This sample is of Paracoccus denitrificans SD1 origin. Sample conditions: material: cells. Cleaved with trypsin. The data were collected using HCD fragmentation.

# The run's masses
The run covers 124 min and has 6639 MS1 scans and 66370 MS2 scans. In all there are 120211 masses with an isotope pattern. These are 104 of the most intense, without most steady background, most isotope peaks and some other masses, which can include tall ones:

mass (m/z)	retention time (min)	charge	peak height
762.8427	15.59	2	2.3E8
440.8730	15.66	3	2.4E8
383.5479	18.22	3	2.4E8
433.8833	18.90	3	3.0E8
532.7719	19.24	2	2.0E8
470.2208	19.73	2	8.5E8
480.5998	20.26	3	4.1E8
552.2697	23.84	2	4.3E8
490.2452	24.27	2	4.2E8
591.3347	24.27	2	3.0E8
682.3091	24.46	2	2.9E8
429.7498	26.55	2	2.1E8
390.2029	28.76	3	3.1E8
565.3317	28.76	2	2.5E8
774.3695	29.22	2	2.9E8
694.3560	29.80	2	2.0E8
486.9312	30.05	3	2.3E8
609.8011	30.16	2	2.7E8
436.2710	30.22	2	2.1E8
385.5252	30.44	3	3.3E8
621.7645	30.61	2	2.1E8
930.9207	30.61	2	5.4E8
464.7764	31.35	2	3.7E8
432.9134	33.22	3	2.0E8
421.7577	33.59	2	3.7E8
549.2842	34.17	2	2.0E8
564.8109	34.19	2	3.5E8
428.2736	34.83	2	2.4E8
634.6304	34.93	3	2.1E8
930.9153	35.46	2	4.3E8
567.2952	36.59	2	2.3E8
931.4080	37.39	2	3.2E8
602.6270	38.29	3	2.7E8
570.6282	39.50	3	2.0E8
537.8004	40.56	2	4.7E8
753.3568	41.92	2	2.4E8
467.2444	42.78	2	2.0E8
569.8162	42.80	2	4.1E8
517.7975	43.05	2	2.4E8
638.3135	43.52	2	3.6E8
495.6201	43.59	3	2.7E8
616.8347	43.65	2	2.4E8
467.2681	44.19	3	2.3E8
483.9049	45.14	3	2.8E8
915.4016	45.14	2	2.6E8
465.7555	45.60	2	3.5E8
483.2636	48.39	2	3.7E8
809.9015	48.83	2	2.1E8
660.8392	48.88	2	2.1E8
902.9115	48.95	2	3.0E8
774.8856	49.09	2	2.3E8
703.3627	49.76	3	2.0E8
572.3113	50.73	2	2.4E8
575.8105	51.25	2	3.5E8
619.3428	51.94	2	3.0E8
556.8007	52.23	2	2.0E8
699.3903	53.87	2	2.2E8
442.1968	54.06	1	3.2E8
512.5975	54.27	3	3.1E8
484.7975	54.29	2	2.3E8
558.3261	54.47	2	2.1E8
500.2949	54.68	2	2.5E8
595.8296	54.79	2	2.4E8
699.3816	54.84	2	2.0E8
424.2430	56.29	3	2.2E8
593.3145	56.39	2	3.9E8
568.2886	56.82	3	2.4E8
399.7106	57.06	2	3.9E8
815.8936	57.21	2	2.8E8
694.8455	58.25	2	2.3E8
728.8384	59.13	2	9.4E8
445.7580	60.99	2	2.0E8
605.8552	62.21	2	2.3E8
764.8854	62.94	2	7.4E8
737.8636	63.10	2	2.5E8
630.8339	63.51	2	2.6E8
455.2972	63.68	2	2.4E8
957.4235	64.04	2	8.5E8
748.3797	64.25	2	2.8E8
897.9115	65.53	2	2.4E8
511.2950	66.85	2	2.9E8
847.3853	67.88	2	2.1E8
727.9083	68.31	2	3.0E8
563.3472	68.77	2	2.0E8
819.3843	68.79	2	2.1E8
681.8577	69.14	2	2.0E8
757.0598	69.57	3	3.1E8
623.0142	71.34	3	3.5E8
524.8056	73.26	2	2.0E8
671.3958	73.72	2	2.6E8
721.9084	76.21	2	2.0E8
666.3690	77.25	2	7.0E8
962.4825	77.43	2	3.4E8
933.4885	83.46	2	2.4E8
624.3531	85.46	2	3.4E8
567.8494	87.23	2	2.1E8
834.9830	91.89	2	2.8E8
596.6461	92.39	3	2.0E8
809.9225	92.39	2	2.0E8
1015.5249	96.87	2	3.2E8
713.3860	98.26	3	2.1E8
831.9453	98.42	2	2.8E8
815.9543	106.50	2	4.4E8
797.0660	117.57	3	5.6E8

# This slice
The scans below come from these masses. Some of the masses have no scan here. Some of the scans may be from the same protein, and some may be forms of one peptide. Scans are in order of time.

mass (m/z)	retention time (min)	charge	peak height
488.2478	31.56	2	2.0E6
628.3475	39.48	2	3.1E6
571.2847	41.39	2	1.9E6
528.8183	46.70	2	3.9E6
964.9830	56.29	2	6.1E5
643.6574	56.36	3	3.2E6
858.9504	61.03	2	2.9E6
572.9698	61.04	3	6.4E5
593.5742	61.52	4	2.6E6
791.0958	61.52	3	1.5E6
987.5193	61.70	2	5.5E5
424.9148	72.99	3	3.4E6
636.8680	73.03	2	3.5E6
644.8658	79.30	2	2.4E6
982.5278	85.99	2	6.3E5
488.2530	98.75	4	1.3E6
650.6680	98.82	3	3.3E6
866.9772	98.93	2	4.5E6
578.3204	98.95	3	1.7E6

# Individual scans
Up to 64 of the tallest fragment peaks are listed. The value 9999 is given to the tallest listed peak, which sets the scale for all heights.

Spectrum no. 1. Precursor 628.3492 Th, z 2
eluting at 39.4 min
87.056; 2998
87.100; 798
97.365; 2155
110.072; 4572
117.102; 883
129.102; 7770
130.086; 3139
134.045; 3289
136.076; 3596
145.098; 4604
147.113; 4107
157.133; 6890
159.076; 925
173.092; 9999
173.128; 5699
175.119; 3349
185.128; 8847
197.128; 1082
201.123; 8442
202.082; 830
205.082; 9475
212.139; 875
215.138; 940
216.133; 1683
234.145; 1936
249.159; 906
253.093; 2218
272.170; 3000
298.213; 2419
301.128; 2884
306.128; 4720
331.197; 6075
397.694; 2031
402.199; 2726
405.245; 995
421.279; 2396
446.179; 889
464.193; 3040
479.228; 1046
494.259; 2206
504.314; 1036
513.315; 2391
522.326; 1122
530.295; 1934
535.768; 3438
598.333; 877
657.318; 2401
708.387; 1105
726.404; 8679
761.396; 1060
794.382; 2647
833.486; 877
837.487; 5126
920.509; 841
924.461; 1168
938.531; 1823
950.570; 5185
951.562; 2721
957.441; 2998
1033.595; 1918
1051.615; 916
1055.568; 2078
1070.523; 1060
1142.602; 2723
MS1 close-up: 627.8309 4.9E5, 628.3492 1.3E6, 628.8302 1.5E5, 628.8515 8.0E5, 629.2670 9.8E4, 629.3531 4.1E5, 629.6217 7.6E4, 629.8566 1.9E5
ID: ISNSKPPLLTAD 99%
Labelled peaks:
87.056; 2998 (imm N)
87.100; 798 (n/a)
97.365; 2155 (n/a)
110.072; 4572 (n/a)
117.102; 883 (n/a)
129.102; 7770 (n/a)
130.086; 3139 (n/a)
134.045; 3289 (y1)
136.076; 3596 (n/a)
145.098; 4604 (n/a)
147.113; 4107 (n/a)
157.133; 6890 (n/a)
159.076; 925 (n/a)
173.092; 9999 (n/a)
173.128; 5699 (a2)
175.119; 3349 (n/a)
185.128; 8847 (n/a)
197.128; 1082 (n/a)
201.123; 8442 (b2)
202.082; 830 (n/a)
205.082; 9475 (y2)
212.139; 875 (n/a)
215.138; 940 (n/a)
216.133; 1683 (n/a)
234.145; 1936 (n/a)
249.159; 906 (n/a)
253.093; 2218 (n/a)
272.170; 3000 (n/a)
298.213; 2419 (n/a)
301.128; 2884 (n/a)
306.128; 4720 (y3)
331.197; 6075 (n/a)
397.694; 2031 (n/a)
402.199; 2726 (b4)
405.245; 995 (n/a)
421.279; 2396 (int(PPLL))
446.179; 889 (n/a)
464.193; 3040 (n/a)
479.228; 1046 (n/a)
494.259; 2206 (n/a)
504.314; 1036 (n/a)
513.315; 2391 (n/a)
522.326; 1122 (int(PPLLT))
530.295; 1934 (b5)
535.768; 3438 (n/a)
598.333; 877 (n/a)
657.318; 2401 (n/a)
708.387; 1105 (y7-H2O)
726.404; 8679 (y7)
761.396; 1060 (n/a)
794.382; 2647 (n/a)
833.486; 877 (n/a)
837.487; 5126 (b8)
920.509; 841 (n/a)
924.461; 1168 (n/a)
938.531; 1823 (n/a)
950.570; 5185 (b9)
951.562; 2721 (n/a)
957.441; 2998 (n/a)
1033.595; 1918 (b10-H2O)
1051.615; 916 (b10)
1055.568; 2078 (y10)
1070.523; 1060 (n/a)
1142.602; 2723 (y11)

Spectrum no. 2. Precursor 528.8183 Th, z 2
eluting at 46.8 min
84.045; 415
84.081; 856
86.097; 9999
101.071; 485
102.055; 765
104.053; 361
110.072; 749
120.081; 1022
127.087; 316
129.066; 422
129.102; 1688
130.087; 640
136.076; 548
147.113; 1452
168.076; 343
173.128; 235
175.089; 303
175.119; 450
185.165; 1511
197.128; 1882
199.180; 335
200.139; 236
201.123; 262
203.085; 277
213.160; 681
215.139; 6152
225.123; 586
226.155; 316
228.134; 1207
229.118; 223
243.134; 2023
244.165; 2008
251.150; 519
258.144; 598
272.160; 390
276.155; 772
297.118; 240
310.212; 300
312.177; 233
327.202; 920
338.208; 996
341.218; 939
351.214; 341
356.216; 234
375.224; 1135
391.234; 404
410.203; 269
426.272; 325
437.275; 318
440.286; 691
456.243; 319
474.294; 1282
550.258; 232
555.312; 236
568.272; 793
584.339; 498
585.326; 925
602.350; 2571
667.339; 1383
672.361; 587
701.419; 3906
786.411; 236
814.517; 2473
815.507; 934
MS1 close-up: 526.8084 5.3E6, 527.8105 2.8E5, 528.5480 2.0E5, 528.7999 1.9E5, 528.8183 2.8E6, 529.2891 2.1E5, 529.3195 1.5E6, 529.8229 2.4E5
ID: EIIVQVVEK 99%
Labelled peaks:
84.045; 415 (imm E-H2O)
84.081; 856 (imm K-NH3)
86.097; 9999 (imm L/I)
101.071; 485 (imm Q)
102.055; 765 (a1)
104.053; 361 (n/a)
110.072; 749 (n/a)
120.081; 1022 (n/a)
127.087; 316 (n/a)
129.066; 422 (n/a)
129.102; 1688 (y1-H2O)
130.087; 640 (y1-NH3)
136.076; 548 (n/a)
147.113; 1452 (y1)
168.076; 343 (n/a)
173.128; 235 (n/a)
175.089; 303 (n/a)
175.119; 450 (n/a)
185.165; 1511 (int(IV-CO))
197.128; 1882 (n/a)
199.180; 335 (n/a)
200.139; 236 (int(VQ-CO))
201.123; 262 (int(VE-CO))
203.085; 277 (n/a)
213.160; 681 (int(IV))
215.139; 6152 (a2)
225.123; 586 (b2-H2O)
226.155; 316 (n/a)
228.134; 1207 (int(VQ))
229.118; 223 (int(VE))
243.134; 2023 (b2)
244.165; 2008 (n/a)
251.150; 519 (n/a)
258.144; 598 (y2-H2O)
272.160; 390 (n/a)
276.155; 772 (y2)
297.118; 240 (n/a)
310.212; 300 (n/a)
312.177; 233 (n/a)
327.202; 920 (int(VQV))
338.208; 996 (b3-H2O)
341.218; 939 (int(IVQ))
351.214; 341 (y6++)
356.216; 234 (b3)
375.224; 1135 (y3)
391.234; 404 (n/a)
410.203; 269 (n/a)
426.272; 325 (int(VQVV))
437.275; 318 (b4-H2O)
440.286; 691 (int(IVQV))
456.243; 319 (int(QVVE))
474.294; 1282 (y4)
550.258; 232 (n/a)
555.312; 236 (n/a)
568.272; 793 (n/a)
584.339; 498 (y5-H2O)
585.326; 925 (y5-NH3)
602.350; 2571 (y5)
667.339; 1383 (n/a)
672.361; 587 (n/a)
701.419; 3906 (y6)
786.411; 236 (n/a)
814.517; 2473 (n/a)
815.507; 934 (n/a)

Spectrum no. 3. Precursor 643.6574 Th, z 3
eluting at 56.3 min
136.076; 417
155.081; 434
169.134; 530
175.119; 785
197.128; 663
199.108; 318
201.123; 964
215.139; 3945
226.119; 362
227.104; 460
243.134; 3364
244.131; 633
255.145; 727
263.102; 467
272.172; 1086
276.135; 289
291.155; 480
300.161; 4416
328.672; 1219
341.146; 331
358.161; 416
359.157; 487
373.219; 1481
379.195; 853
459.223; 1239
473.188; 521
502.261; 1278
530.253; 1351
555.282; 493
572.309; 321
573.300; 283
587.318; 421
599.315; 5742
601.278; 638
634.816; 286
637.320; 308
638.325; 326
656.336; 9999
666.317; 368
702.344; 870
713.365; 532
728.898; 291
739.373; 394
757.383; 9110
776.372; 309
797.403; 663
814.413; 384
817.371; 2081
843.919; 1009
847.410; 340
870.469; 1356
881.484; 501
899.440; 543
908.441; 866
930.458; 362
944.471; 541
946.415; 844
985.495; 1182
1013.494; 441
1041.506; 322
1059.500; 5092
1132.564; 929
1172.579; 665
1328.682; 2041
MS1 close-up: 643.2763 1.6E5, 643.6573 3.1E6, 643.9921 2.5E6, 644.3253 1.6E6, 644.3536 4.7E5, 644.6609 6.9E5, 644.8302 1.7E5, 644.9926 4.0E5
ID: IEDDKPVFDITGPETPR 99%
Labelled peaks:
136.076; 417 (n/a)
155.081; 434 (int(GP))
169.134; 530 (int(PV-CO))
175.119; 785 (y1)
197.128; 663 (int(PV))
199.108; 318 (int(TP))
201.123; 964 (n/a)
215.139; 3945 (a2)
226.119; 362 (n/a)
227.104; 460 (int(PE))
243.134; 3364 (b2)
244.131; 633 (int(DK))
255.145; 727 (y2-NH3)
263.102; 467 (int(FD))
272.172; 1086 (y2)
276.135; 289 (n/a)
291.155; 480 (y5-H2O++)
300.161; 4416 (y5++)
328.672; 1219 (y6++)
341.146; 331 (n/a)
358.161; 416 (b3)
359.157; 487 (int(DDK))
373.219; 1481 (y3)
379.195; 853 (y7++)
459.223; 1239 (int(PVFD))
473.188; 521 (b4)
502.261; 1278 (y4)
530.253; 1351 (b9++)
555.282; 493 (n/a)
572.309; 321 (int(PVFDI))
573.300; 283 (n/a)
587.318; 421 (n/a)
599.315; 5742 (y5)
601.278; 638 (b5)
634.816; 286 (n/a)
637.320; 308 (b11++)
638.325; 326 (y6-H2O)
656.336; 9999 (y6)
666.317; 368 (n/a)
702.344; 870 (n/a)
713.365; 532 (n/a)
728.898; 291 (y13++)
739.373; 394 (y7-H2O)
757.383; 9110 (y7)
776.372; 309 (n/a)
797.403; 663 (b7)
814.413; 384 (n/a)
817.371; 2081 (n/a)
843.919; 1009 (y15++)
847.410; 340 (n/a)
870.469; 1356 (y8)
881.484; 501 (n/a)
899.440; 543 (y16-H2O++)
908.441; 866 (y16++)
930.458; 362 (n/a)
944.471; 541 (b8)
946.415; 844 (n/a)
985.495; 1182 (y9)
1013.494; 441 (n/a)
1041.506; 322 (n/a)
1059.500; 5092 (b9)
1132.564; 929 (y10)
1172.579; 665 (b10)
1328.682; 2041 (y12)

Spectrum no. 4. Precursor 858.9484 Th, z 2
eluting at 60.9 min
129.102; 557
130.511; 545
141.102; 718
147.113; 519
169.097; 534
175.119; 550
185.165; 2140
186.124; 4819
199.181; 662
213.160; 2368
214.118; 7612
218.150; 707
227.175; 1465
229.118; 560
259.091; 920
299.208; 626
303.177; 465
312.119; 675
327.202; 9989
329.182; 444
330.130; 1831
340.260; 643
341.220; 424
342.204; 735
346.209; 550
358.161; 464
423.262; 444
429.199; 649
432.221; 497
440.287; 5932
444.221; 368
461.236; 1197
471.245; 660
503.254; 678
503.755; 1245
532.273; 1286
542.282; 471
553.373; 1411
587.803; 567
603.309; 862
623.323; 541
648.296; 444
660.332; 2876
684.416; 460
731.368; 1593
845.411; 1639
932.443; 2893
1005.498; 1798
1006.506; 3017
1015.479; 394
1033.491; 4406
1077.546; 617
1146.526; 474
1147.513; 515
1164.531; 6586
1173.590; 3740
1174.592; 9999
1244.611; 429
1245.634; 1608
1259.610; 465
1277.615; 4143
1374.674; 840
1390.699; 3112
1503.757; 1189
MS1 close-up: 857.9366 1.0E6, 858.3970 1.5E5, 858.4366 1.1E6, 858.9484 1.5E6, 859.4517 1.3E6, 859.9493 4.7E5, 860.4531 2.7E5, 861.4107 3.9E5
ID: NVILIMTSNAGAADQAK 99%
Labelled peaks:
129.102; 557 (y1-H2O)
130.511; 545 (n/a)
141.102; 718 (n/a)
147.113; 519 (y1)
169.097; 534 (n/a)
175.119; 550 (n/a)
185.165; 2140 (n/a)
186.124; 4819 (a2)
199.181; 662 (int(IL-CO))
213.160; 2368 (n/a)
214.118; 7612 (b2)
218.150; 707 (y2)
227.175; 1465 (int(IL))
229.118; 560 (n/a)
259.091; 920 (n/a)
299.208; 626 (a3)
303.177; 465 (n/a)
312.119; 675 (n/a)
327.202; 9989 (b3)
329.182; 444 (y3-NH3)
330.130; 1831 (n/a)
340.260; 643 (int(ILI))
341.220; 424 (n/a)
342.204; 735 (n/a)
346.209; 550 (y3)
358.161; 464 (n/a)
423.262; 444 (b4-NH3)
429.199; 649 (n/a)
432.221; 497 (n/a)
440.287; 5932 (b4)
444.221; 368 (n/a)
461.236; 1197 (y4)
471.245; 660 (n/a)
503.254; 678 (n/a)
503.755; 1245 (n/a)
532.273; 1286 (y5)
542.282; 471 (n/a)
553.373; 1411 (b5)
587.803; 567 (n/a)
603.309; 862 (y6)
623.323; 541 (n/a)
648.296; 444 (n/a)
660.332; 2876 (y7)
684.416; 460 (b6)
731.368; 1593 (y8)
845.411; 1639 (y9)
932.443; 2893 (y10)
1005.498; 1798 (n/a)
1006.506; 3017 (n/a)
1015.479; 394 (y11-H2O)
1033.491; 4406 (y11)
1077.546; 617 (n/a)
1146.526; 474 (y12-H2O)
1147.513; 515 (y12-NH3)
1164.531; 6586 (y12)
1173.590; 3740 (n/a)
1174.592; 9999 (n/a)
1244.611; 429 (n/a)
1245.634; 1608 (n/a)
1259.610; 465 (y13-H2O)
1277.615; 4143 (y13)
1374.674; 840 (n/a)
1390.699; 3112 (y14)
1503.757; 1189 (n/a)
Looks chimeric with: LVEEAPAPFLTDEQR (2+, m/z 857.94): y1 175.119, b2 213.160, y2 303.177, b3 342.204, y3 432.221, b4 471.245, b5 542.282, y5 648.296, y8 1005.498, y10 1173.590

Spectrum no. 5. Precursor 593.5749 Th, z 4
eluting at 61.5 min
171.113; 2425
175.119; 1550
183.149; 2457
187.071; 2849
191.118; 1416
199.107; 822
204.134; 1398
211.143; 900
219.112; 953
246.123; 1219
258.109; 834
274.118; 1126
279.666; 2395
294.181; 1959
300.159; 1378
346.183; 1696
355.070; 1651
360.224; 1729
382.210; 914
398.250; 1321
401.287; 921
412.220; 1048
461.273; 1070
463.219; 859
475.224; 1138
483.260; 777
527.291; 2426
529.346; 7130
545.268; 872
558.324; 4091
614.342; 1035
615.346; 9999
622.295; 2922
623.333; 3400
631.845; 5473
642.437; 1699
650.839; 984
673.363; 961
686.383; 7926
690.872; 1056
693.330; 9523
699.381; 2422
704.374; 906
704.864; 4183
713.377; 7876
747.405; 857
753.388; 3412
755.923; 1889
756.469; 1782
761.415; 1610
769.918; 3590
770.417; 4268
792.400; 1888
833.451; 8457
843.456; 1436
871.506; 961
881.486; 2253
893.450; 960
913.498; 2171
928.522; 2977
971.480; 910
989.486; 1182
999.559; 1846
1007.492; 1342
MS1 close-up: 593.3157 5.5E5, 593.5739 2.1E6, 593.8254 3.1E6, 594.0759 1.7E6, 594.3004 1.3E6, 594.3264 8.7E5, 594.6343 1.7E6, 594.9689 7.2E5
ID: AGLREPEKPIGNYLFAGPTGVGK 99%
Labelled peaks:
171.113; 2425 (int(GL))
175.119; 1550 (n/a)
183.149; 2457 (int(PI-CO))
187.071; 2849 (n/a)
191.118; 1416 (b4-NH3++)
199.107; 822 (int(PT))
204.134; 1398 (y2)
211.143; 900 (int(PI))
219.112; 953 (int(FA))
246.123; 1219 (n/a)
258.109; 834 (n/a)
274.118; 1126 (n/a)
279.666; 2395 (y6++)
294.181; 1959 (n/a)
300.159; 1378 (n/a)
346.183; 1696 (n/a)
355.070; 1651 (n/a)
360.224; 1729 (y4)
382.210; 914 (int(PIGN))
398.250; 1321 (b4)
401.287; 921 (n/a)
412.220; 1048 (int(PTGVG))
461.273; 1070 (y5)
463.219; 859 (n/a)
475.224; 1138 (n/a)
483.260; 777 (n/a)
527.291; 2426 (b5)
529.346; 7130 (n/a)
545.268; 872 (int(PIGNY))
558.324; 4091 (y6)
614.342; 1035 (n/a)
615.346; 9999 (y7)
622.295; 2922 (n/a)
623.333; 3400 (b12-NH3++)
631.845; 5473 (b12++)
642.437; 1699 (n/a)
650.839; 984 (n/a)
673.363; 961 (n/a)
686.383; 7926 (y8)
690.872; 1056 (n/a)
693.330; 9523 (n/a)
699.381; 2422 (n/a)
704.374; 906 (b13-H2O++)
704.864; 4183 (b13-NH3++)
713.377; 7876 (b13++)
747.405; 857 (n/a)
753.388; 3412 (b7)
755.923; 1889 (n/a)
756.469; 1782 (n/a)
761.415; 1610 (n/a)
769.918; 3590 (b14++)
770.417; 4268 (b14++ isotope)
792.400; 1888 (n/a)
833.451; 8457 (y9)
843.456; 1436 (b15++)
871.506; 961 (n/a)
881.486; 2253 (b8)
893.450; 960 (n/a)
913.498; 2171 (n/a)
928.522; 2977 (y10-H2O)
971.480; 910 (n/a)
989.486; 1182 (n/a)
999.559; 1846 (n/a)
1007.492; 1342 (n/a)

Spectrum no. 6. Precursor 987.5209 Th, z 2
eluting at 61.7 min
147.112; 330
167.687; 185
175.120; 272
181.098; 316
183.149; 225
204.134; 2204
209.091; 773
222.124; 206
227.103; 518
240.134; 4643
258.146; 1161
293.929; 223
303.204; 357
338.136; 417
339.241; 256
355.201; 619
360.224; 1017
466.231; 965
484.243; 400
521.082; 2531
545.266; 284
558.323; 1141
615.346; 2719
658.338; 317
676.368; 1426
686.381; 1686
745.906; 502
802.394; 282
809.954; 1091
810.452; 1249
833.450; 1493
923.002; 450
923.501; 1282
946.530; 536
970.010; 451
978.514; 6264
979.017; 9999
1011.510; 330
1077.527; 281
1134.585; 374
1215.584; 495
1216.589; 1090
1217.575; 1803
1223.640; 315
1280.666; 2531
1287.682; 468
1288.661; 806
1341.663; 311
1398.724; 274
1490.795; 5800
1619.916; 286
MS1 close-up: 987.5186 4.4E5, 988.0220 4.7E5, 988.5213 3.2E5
Relative to scan 5, this peptide measures about 397.24 Da lighter. Recurring here: scan 5's y2, y4, y6, y7, y8 and y9. Moved by the same mass: scan 5's b8 to 484.243 (b4 here).
ID: EPEKPIGNYLFAGPTGVGK 99%
Labelled peaks:
147.112; 330 (y1)
167.687; 185 (n/a)
175.120; 272 (n/a)
181.098; 316 (n/a)
183.149; 225 (n/a)
204.134; 2204 (y2)
209.091; 773 (b2-H2O)
222.124; 206 (n/a)
227.103; 518 (b2)
240.134; 4643 (int(EK-H2O))
258.146; 1161 (int(EK))
293.929; 223 (n/a)
303.204; 357 (y3)
338.136; 417 (b3-H2O)
339.241; 256 (int(KPI))
355.201; 619 (n/a)
360.224; 1017 (y4)
466.231; 965 (b4-H2O)
484.243; 400 (b4)
521.082; 2531 (n/a)
545.266; 284 (n/a)
558.323; 1141 (y6)
615.346; 2719 (y7)
658.338; 317 (n/a)
676.368; 1426 (b6-H2O)
686.381; 1686 (y8)
745.906; 502 (y15++)
802.394; 282 (n/a)
809.954; 1091 (y16++)
810.452; 1249 (y16++ isotope)
833.450; 1493 (y9)
923.002; 450 (y18++)
923.501; 1282 (n/a)
946.530; 536 (y10)
970.010; 451 (n/a)
978.514; 6264 (precursor-H2O++)
979.017; 9999 (precursor-NH3++)
1011.510; 330 (n/a)
1077.527; 281 (n/a)
1134.585; 374 (n/a)
1215.584; 495 (n/a)
1216.589; 1090 (n/a)
1217.575; 1803 (n/a)
1223.640; 315 (y12)
1280.666; 2531 (y13)
1287.682; 468 (n/a)
1288.661; 806 (b11)
1341.663; 311 (b12-H2O)
1398.724; 274 (b13-H2O)
1490.795; 5800 (y15)
1619.916; 286 (n/a)

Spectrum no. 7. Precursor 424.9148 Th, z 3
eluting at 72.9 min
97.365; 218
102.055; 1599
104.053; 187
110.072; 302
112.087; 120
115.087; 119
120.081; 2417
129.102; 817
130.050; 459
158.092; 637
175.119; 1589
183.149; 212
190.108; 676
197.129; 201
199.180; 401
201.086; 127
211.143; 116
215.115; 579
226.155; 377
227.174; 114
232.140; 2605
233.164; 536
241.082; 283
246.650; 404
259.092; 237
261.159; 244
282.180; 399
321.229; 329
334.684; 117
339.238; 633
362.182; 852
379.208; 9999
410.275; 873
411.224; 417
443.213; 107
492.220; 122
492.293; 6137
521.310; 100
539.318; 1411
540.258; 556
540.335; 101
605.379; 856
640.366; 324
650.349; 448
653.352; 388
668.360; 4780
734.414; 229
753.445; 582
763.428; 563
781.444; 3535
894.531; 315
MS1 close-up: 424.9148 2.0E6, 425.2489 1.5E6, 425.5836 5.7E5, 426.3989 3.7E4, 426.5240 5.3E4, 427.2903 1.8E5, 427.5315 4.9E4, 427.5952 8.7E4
ID: KPLAEELLFGR 99%
Labelled peaks:
97.365; 218 (n/a)
102.055; 1599 (imm E)
104.053; 187 (n/a)
110.072; 302 (n/a)
112.087; 120 (imm R-NH3)
115.087; 119 (n/a)
120.081; 2417 (imm F)
129.102; 817 (n/a)
130.050; 459 (n/a)
158.092; 637 (y1-NH3)
175.119; 1589 (y1)
183.149; 212 (int(PL-CO))
190.108; 676 (y3++)
197.129; 201 (b4-NH3++)
199.180; 401 (int(LL-CO))
201.086; 127 (int(AE))
211.143; 116 (int(PL))
215.115; 579 (y2-NH3)
226.155; 377 (b2)
227.174; 114 (int(LL))
232.140; 2605 (y2)
233.164; 536 (n/a)
241.082; 283 (int(EE-H2O))
246.650; 404 (y4++)
259.092; 237 (int(EE))
261.159; 244 (b5-H2O++)
282.180; 399 (int(PLA))
321.229; 329 (b3-H2O)
334.684; 117 (b6++)
339.238; 633 (b3)
362.182; 852 (y3-NH3)
379.208; 9999 (y3)
410.275; 873 (b4)
411.224; 417 (int(PLAE))
443.213; 107 (int(LAEE))
492.220; 122 (n/a)
492.293; 6137 (y4)
521.310; 100 (n/a)
539.318; 1411 (b5)
540.258; 556 (n/a)
540.335; 101 (n/a)
605.379; 856 (y5)
640.366; 324 (a6)
650.349; 448 (b6-H2O)
653.352; 388 (int(PLAEEL))
668.360; 4780 (b6)
734.414; 229 (y6)
753.445; 582 (a7)
763.428; 563 (b7-H2O)
781.444; 3535 (b7)
894.531; 315 (b8)

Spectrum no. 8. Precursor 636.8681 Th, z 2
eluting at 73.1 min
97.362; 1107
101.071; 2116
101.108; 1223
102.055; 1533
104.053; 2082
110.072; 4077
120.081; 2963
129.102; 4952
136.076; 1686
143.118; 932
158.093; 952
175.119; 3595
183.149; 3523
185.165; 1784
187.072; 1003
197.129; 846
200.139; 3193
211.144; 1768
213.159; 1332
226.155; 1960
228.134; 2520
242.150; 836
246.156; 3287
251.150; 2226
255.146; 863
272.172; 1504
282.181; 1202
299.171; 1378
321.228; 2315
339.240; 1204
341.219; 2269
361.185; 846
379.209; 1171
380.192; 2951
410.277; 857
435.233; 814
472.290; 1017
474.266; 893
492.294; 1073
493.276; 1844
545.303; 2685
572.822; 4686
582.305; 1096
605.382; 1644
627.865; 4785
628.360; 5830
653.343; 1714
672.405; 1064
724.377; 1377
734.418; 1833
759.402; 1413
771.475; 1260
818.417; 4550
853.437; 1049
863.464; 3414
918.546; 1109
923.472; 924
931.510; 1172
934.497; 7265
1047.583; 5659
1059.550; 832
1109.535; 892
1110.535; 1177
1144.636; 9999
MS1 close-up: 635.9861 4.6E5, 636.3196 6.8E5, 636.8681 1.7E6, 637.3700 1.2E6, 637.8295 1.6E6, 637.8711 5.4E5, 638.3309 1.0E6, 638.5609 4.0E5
The same neutral mass as scan 7, at another charge and at about the same time. Shared peaks include that scan's b2, b3, b4, y1, y3, y4, y5 and y6.
ID: KPLAEELLFGR 99%
Labelled peaks:
97.362; 1107 (n/a)
101.071; 2116 (n/a)
101.108; 1223 (a1)
102.055; 1533 (imm E)
104.053; 2082 (n/a)
110.072; 4077 (n/a)
120.081; 2963 (imm F)
129.102; 4952 (n/a)
136.076; 1686 (n/a)
143.118; 932 (n/a)
158.093; 952 (y1-NH3)
175.119; 3595 (y1)
183.149; 3523 (int(PL-CO))
185.165; 1784 (n/a)
187.072; 1003 (n/a)
197.129; 846 (n/a)
200.139; 3193 (n/a)
211.144; 1768 (int(PL))
213.159; 1332 (n/a)
226.155; 1960 (b2)
228.134; 2520 (n/a)
242.150; 836 (n/a)
246.156; 3287 (n/a)
251.150; 2226 (n/a)
255.146; 863 (n/a)
272.172; 1504 (n/a)
282.181; 1202 (int(PLA))
299.171; 1378 (n/a)
321.228; 2315 (b3-H2O)
339.240; 1204 (b3)
341.219; 2269 (n/a)
361.185; 846 (n/a)
379.209; 1171 (y3)
380.192; 2951 (n/a)
410.277; 857 (b4)
435.233; 814 (n/a)
472.290; 1017 (n/a)
474.266; 893 (n/a)
492.294; 1073 (y4)
493.276; 1844 (n/a)
545.303; 2685 (n/a)
572.822; 4686 (y10++)
582.305; 1096 (n/a)
605.382; 1644 (y5)
627.865; 4785 (precursor-H2O++)
628.360; 5830 (precursor-NH3++)
653.343; 1714 (n/a)
672.405; 1064 (n/a)
724.377; 1377 (n/a)
734.418; 1833 (y6)
759.402; 1413 (n/a)
771.475; 1260 (n/a)
818.417; 4550 (n/a)
853.437; 1049 (n/a)
863.464; 3414 (y7)
918.546; 1109 (n/a)
923.472; 924 (n/a)
931.510; 1172 (n/a)
934.497; 7265 (y8)
1047.583; 5659 (y9)
1059.550; 832 (n/a)
1109.535; 892 (n/a)
1110.535; 1177 (n/a)
1144.636; 9999 (y10)
Looks chimeric with: NLAAAAADVGEAQAAFYPR (3+, m/z 635.99): b2 228.134, y2 272.172, b3 299.171, y3 435.233, y4 582.305, y5 653.343, y6 724.377, y8 923.472, y10 1109.535

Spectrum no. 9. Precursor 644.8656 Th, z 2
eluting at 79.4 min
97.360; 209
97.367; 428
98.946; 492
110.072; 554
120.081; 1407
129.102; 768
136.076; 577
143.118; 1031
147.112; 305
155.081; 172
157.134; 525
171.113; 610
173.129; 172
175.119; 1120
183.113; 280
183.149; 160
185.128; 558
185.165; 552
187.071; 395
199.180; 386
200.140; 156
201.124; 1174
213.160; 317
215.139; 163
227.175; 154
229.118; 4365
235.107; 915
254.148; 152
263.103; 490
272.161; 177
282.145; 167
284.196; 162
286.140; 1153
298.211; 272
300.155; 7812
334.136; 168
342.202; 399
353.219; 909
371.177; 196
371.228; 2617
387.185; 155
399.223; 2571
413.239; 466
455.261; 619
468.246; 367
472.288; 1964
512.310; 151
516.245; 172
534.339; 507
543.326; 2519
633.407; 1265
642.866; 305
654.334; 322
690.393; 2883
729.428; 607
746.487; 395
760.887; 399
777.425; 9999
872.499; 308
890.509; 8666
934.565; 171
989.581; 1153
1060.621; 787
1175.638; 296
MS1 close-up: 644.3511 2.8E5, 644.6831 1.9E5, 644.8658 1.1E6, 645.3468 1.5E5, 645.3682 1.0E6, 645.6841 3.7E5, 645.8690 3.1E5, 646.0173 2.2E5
ID: LDAVISFAPLSR 99%
Labelled peaks:
97.360; 209 (n/a)
97.367; 428 (n/a)
98.946; 492 (n/a)
110.072; 554 (n/a)
120.081; 1407 (imm F)
129.102; 768 (n/a)
136.076; 577 (n/a)
143.118; 1031 (int(AV-CO))
147.112; 305 (n/a)
155.081; 172 (n/a)
157.134; 525 (n/a)
171.113; 610 (int(AV))
173.129; 172 (n/a)
175.119; 1120 (y1)
183.113; 280 (n/a)
183.149; 160 (n/a)
185.128; 558 (n/a)
185.165; 552 (int(VI-CO))
187.071; 395 (int(DA))
199.180; 386 (n/a)
200.140; 156 (n/a)
201.124; 1174 (a2)
213.160; 317 (int(VI))
215.139; 163 (n/a)
227.175; 154 (n/a)
229.118; 4365 (b2)
235.107; 915 (int(SF))
254.148; 152 (n/a)
263.103; 490 (n/a)
272.161; 177 (a3)
282.145; 167 (b3-H2O)
284.196; 162 (int(AVI))
286.140; 1153 (int(DAV))
298.211; 272 (n/a)
300.155; 7812 (b3)
334.136; 168 (n/a)
342.202; 399 (n/a)
353.219; 909 (n/a)
371.177; 196 (n/a)
371.228; 2617 (a4)
387.185; 155 (n/a)
399.223; 2571 (b4)
413.239; 466 (n/a)
455.261; 619 (y4-NH3)
468.246; 367 (n/a)
472.288; 1964 (y4)
512.310; 151 (b5)
516.245; 172 (n/a)
534.339; 507 (n/a)
543.326; 2519 (y5)
633.407; 1265 (n/a)
642.866; 305 (n/a)
654.334; 322 (n/a)
690.393; 2883 (y6)
729.428; 607 (n/a)
746.487; 395 (n/a)
760.887; 399 (n/a)
777.425; 9999 (y7)
872.499; 308 (y8-H2O)
890.509; 8666 (y8)
934.565; 171 (n/a)
989.581; 1153 (y9)
1060.621; 787 (y10)
1175.638; 296 (y11)

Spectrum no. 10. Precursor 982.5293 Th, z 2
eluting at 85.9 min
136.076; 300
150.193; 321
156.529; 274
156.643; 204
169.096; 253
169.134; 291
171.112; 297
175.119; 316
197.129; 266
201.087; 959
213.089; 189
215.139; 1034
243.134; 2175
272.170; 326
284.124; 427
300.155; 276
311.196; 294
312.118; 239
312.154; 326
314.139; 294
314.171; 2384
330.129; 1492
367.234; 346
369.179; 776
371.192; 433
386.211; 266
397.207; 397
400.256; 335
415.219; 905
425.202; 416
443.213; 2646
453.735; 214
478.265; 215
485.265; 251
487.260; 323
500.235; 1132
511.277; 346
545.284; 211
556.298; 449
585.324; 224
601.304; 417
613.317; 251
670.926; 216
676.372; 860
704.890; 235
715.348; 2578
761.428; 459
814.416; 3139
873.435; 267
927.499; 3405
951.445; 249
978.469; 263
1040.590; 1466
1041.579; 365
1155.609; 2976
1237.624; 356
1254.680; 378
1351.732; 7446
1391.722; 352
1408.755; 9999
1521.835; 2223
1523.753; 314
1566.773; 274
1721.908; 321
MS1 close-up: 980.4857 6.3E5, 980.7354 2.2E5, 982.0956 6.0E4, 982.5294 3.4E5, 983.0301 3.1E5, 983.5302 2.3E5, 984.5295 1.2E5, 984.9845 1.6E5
ID: no peptide assigned

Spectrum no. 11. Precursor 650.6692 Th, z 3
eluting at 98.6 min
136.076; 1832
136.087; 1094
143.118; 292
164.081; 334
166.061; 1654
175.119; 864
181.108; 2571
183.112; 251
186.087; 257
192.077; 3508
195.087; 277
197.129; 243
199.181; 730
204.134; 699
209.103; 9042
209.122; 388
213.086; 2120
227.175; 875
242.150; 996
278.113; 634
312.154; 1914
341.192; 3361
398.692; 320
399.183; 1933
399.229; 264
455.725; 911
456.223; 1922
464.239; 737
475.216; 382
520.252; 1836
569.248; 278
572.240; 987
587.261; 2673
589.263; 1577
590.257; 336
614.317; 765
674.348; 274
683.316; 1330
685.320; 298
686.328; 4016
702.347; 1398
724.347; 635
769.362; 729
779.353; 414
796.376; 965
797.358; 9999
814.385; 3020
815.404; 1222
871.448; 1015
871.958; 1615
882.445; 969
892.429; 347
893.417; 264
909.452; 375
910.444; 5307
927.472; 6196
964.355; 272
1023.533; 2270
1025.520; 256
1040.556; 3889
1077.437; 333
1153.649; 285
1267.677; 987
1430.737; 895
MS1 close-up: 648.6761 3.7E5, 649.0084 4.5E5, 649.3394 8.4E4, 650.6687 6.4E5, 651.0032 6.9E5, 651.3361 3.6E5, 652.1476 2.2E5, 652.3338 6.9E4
ID: AHPDVYNILLQVMDHGK 99%
Labelled peaks:
136.076; 1832 (imm Y)
136.087; 1094 (n/a)
143.118; 292 (n/a)
164.081; 334 (n/a)
166.061; 1654 (n/a)
175.119; 864 (n/a)
181.108; 2571 (a2)
183.112; 251 (n/a)
186.087; 257 (n/a)
192.077; 3508 (n/a)
195.087; 277 (int(HG))
197.129; 243 (n/a)
199.181; 730 (int(IL-CO))
204.134; 699 (y2)
209.103; 9042 (b2)
209.122; 388 (n/a)
213.086; 2120 (int(PD))
227.175; 875 (int(IL))
242.150; 996 (int(LQ))
278.113; 634 (int(YN))
312.154; 1914 (int(PDV))
341.192; 3361 (y3)
398.692; 320 (y7-H2O++)
399.183; 1933 (b7++)
399.229; 264 (n/a)
455.725; 911 (b8++)
456.223; 1922 (y4)
464.239; 737 (y8++)
475.216; 382 (int(PDVY))
520.252; 1836 (b5)
569.248; 278 (y5-H2O)
572.240; 987 (n/a)
587.261; 2673 (y5)
589.263; 1577 (int(PDVYN))
590.257; 336 (n/a)
614.317; 765 (n/a)
674.348; 274 (n/a)
683.316; 1330 (b6)
685.320; 298 (n/a)
686.328; 4016 (y6)
702.347; 1398 (int(PDVYNI))
724.347; 635 (n/a)
769.362; 729 (a7)
779.353; 414 (b7-H2O)
796.376; 965 (y7-H2O)
797.358; 9999 (b7)
814.385; 3020 (y7)
815.404; 1222 (n/a)
871.448; 1015 (y15++)
871.958; 1615 (n/a)
882.445; 969 (a8)
892.429; 347 (b8-H2O)
893.417; 264 (b8-NH3)
909.452; 375 (n/a)
910.444; 5307 (b8)
927.472; 6196 (y8)
964.355; 272 (n/a)
1023.533; 2270 (b9)
1025.520; 256 (n/a)
1040.556; 3889 (y9)
1077.437; 333 (n/a)
1153.649; 285 (y10)
1267.677; 987 (y11)
1430.737; 895 (y12)

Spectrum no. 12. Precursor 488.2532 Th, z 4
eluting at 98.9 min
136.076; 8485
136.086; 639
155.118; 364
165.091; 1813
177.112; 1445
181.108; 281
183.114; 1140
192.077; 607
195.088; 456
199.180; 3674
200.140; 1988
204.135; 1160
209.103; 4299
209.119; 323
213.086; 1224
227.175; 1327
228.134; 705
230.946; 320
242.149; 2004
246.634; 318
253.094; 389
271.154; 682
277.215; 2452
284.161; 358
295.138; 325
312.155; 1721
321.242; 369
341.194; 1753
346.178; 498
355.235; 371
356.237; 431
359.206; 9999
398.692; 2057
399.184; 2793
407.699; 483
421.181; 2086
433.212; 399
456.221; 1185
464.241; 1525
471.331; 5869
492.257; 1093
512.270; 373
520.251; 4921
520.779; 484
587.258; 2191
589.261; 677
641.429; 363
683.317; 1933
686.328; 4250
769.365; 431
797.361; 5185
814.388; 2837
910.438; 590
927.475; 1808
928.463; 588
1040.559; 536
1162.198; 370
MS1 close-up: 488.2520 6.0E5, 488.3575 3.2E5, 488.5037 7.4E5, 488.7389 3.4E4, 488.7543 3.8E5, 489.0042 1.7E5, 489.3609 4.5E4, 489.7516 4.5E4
Same neutral mass as scan 11, at another charge and at about the same time. Shared peaks include scan 11's y3, y4, y5, y6, y7, y8, y8++ and y9.
ID: AHPDVYNILLQVMDHGK 99%
Labelled peaks:
136.076; 8485 (imm Y)
136.086; 639 (n/a)
155.118; 364 (n/a)
165.091; 1813 (n/a)
177.112; 1445 (n/a)
181.108; 281 (a2)
183.114; 1140 (n/a)
192.077; 607 (n/a)
195.088; 456 (int(HG))
199.180; 3674 (int(IL-CO))
200.140; 1988 (int(NI-CO))
204.135; 1160 (y2)
209.103; 4299 (b2)
209.119; 323 (n/a)
213.086; 1224 (int(PD))
227.175; 1327 (int(IL))
228.134; 705 (int(NI))
230.946; 320 (n/a)
242.149; 2004 (int(LQ))
246.634; 318 (n/a)
253.094; 389 (int(DH))
271.154; 682 (n/a)
277.215; 2452 (n/a)
284.161; 358 (n/a)
295.138; 325 (n/a)
312.155; 1721 (int(PDV))
321.242; 369 (n/a)
341.194; 1753 (y3)
346.178; 498 (n/a)
355.235; 371 (int(LLQ))
356.237; 431 (n/a)
359.206; 9999 (n/a)
398.692; 2057 (y7-H2O++)
399.184; 2793 (b7++)
407.699; 483 (y7++)
421.181; 2086 (b4)
433.212; 399 (n/a)
456.221; 1185 (y4)
464.241; 1525 (y8++)
471.331; 5869 (n/a)
492.257; 1093 (a5)
512.270; 373 (b9++)
520.251; 4921 (b5)
520.779; 484 (y9++)
587.258; 2191 (y5)
589.261; 677 (int(PDVYN))
641.429; 363 (n/a)
683.317; 1933 (b6)
686.328; 4250 (y6)
769.365; 431 (a7)
797.361; 5185 (b7)
814.388; 2837 (y7)
910.438; 590 (b8)
927.475; 1808 (y8)
928.463; 588 (n/a)
1040.559; 536 (y9)
1162.198; 370 (n/a)

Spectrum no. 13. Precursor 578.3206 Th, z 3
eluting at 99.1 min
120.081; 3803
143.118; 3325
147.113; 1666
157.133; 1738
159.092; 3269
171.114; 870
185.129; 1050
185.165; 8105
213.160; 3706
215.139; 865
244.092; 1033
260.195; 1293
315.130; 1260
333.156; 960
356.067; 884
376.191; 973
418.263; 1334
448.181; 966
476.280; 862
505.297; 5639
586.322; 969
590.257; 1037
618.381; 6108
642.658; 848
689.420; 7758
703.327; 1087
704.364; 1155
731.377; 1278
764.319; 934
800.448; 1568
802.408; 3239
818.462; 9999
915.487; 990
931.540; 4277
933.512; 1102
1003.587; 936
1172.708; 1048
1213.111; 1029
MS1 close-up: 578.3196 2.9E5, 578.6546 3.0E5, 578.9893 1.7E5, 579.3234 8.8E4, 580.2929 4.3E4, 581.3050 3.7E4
ID: LVFGQDAAIEALSSAIK 99%
Labelled peaks:
120.081; 3803 (imm F)
143.118; 3325 (n/a)
147.113; 1666 (y1)
157.133; 1738 (int(AI-CO))
159.092; 3269 (n/a)
171.114; 870 (n/a)
185.129; 1050 (int(AI))
185.165; 8105 (a2)
213.160; 3706 (b2)
215.139; 865 (n/a)
244.092; 1033 (int(QD))
260.195; 1293 (y2)
315.130; 1260 (int(QDA))
333.156; 960 (int(FGQ))
356.067; 884 (n/a)
376.191; 973 (n/a)
418.263; 1334 (y4)
448.181; 966 (int(FGQD))
476.280; 862 (n/a)
505.297; 5639 (y5)
586.322; 969 (y12-NH3++)
590.257; 1037 (n/a)
618.381; 6108 (y6)
642.658; 848 (n/a)
689.420; 7758 (y7)
703.327; 1087 (n/a)
704.364; 1155 (n/a)
731.377; 1278 (b7)
764.319; 934 (n/a)
800.448; 1568 (y8-H2O)
802.408; 3239 (b8)
818.462; 9999 (y8)
915.487; 990 (b9)
931.540; 4277 (y9)
933.512; 1102 (n/a)
1003.587; 936 (n/a)
1172.708; 1048 (n/a)
1213.111; 1029 (n/a)

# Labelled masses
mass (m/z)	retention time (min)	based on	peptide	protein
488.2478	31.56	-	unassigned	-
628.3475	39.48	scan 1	ISNSKPPLLTAD	ATP-dependent Clp protease, ATP-binding subunit clpA (A1B8N4)
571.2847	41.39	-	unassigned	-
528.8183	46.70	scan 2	EIIVQVVEK	ATP-dependent Clp protease, ATP-binding subunit clpA (A1B8N4)
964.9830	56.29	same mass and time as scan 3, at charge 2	IEDDKPVFDITGPETPR	ATP-dependent Clp protease, ATP-binding subunit clpA (A1B8N4)
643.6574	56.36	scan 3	IEDDKPVFDITGPETPR	ATP-dependent Clp protease, ATP-binding subunit clpA (A1B8N4)
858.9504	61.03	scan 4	NVILIMTSNAGAADQAK	ATP-dependent Clp protease, ATP-binding subunit clpA (A1B8N4)
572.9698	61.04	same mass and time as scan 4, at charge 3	NVILIMTSNAGAADQAK	ATP-dependent Clp protease, ATP-binding subunit clpA (A1B8N4)
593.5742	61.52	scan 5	AGLREPEKPIGNYLFAGPTGVGK	ATP-dependent Clp protease, ATP-binding subunit clpA (A1B8N4)
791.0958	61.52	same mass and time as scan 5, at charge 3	AGLREPEKPIGNYLFAGPTGVGK	ATP-dependent Clp protease, ATP-binding subunit clpA (A1B8N4)
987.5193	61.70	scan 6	EPEKPIGNYLFAGPTGVGK	ATP-dependent Clp protease, ATP-binding subunit clpA (A1B8N4)
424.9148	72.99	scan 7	KPLAEELLFGR	ATP-dependent Clp protease, ATP-binding subunit clpA (A1B8N4)
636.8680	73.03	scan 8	KPLAEELLFGR	ATP-dependent Clp protease, ATP-binding subunit clpA (A1B8N4)
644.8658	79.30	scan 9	LDAVISFAPLSR	ATP-dependent Clp protease, ATP-binding subunit clpA (A1B8N4)
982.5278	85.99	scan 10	unassigned	-
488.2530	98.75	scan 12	AHPDVYNILLQVMDHGK	ATP-dependent Clp protease, ATP-binding subunit clpA (A1B8N4)
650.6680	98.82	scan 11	AHPDVYNILLQVMDHGK	ATP-dependent Clp protease, ATP-binding subunit clpA (A1B8N4)
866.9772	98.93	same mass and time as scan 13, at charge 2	LVFGQDAAIEALSSAIK	ATP-dependent Clp protease, ATP-binding subunit clpA (A1B8N4)
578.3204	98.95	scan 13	LVFGQDAAIEALSSAIK	ATP-dependent Clp protease, ATP-binding subunit clpA (A1B8N4)

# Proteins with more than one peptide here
- Scans 1, 2, 3, 4, 5, 6, 7, 8, 9, 11, 12 and 13: 10 peptides of ATP-dependent Clp protease, ATP-binding subunit clpA (Pden_3812, A1B8N4). These scans cover residues 468-484, 488-510, 578-594, 607-623, 653-673, 723-733 and 744-772 of its 772 residues.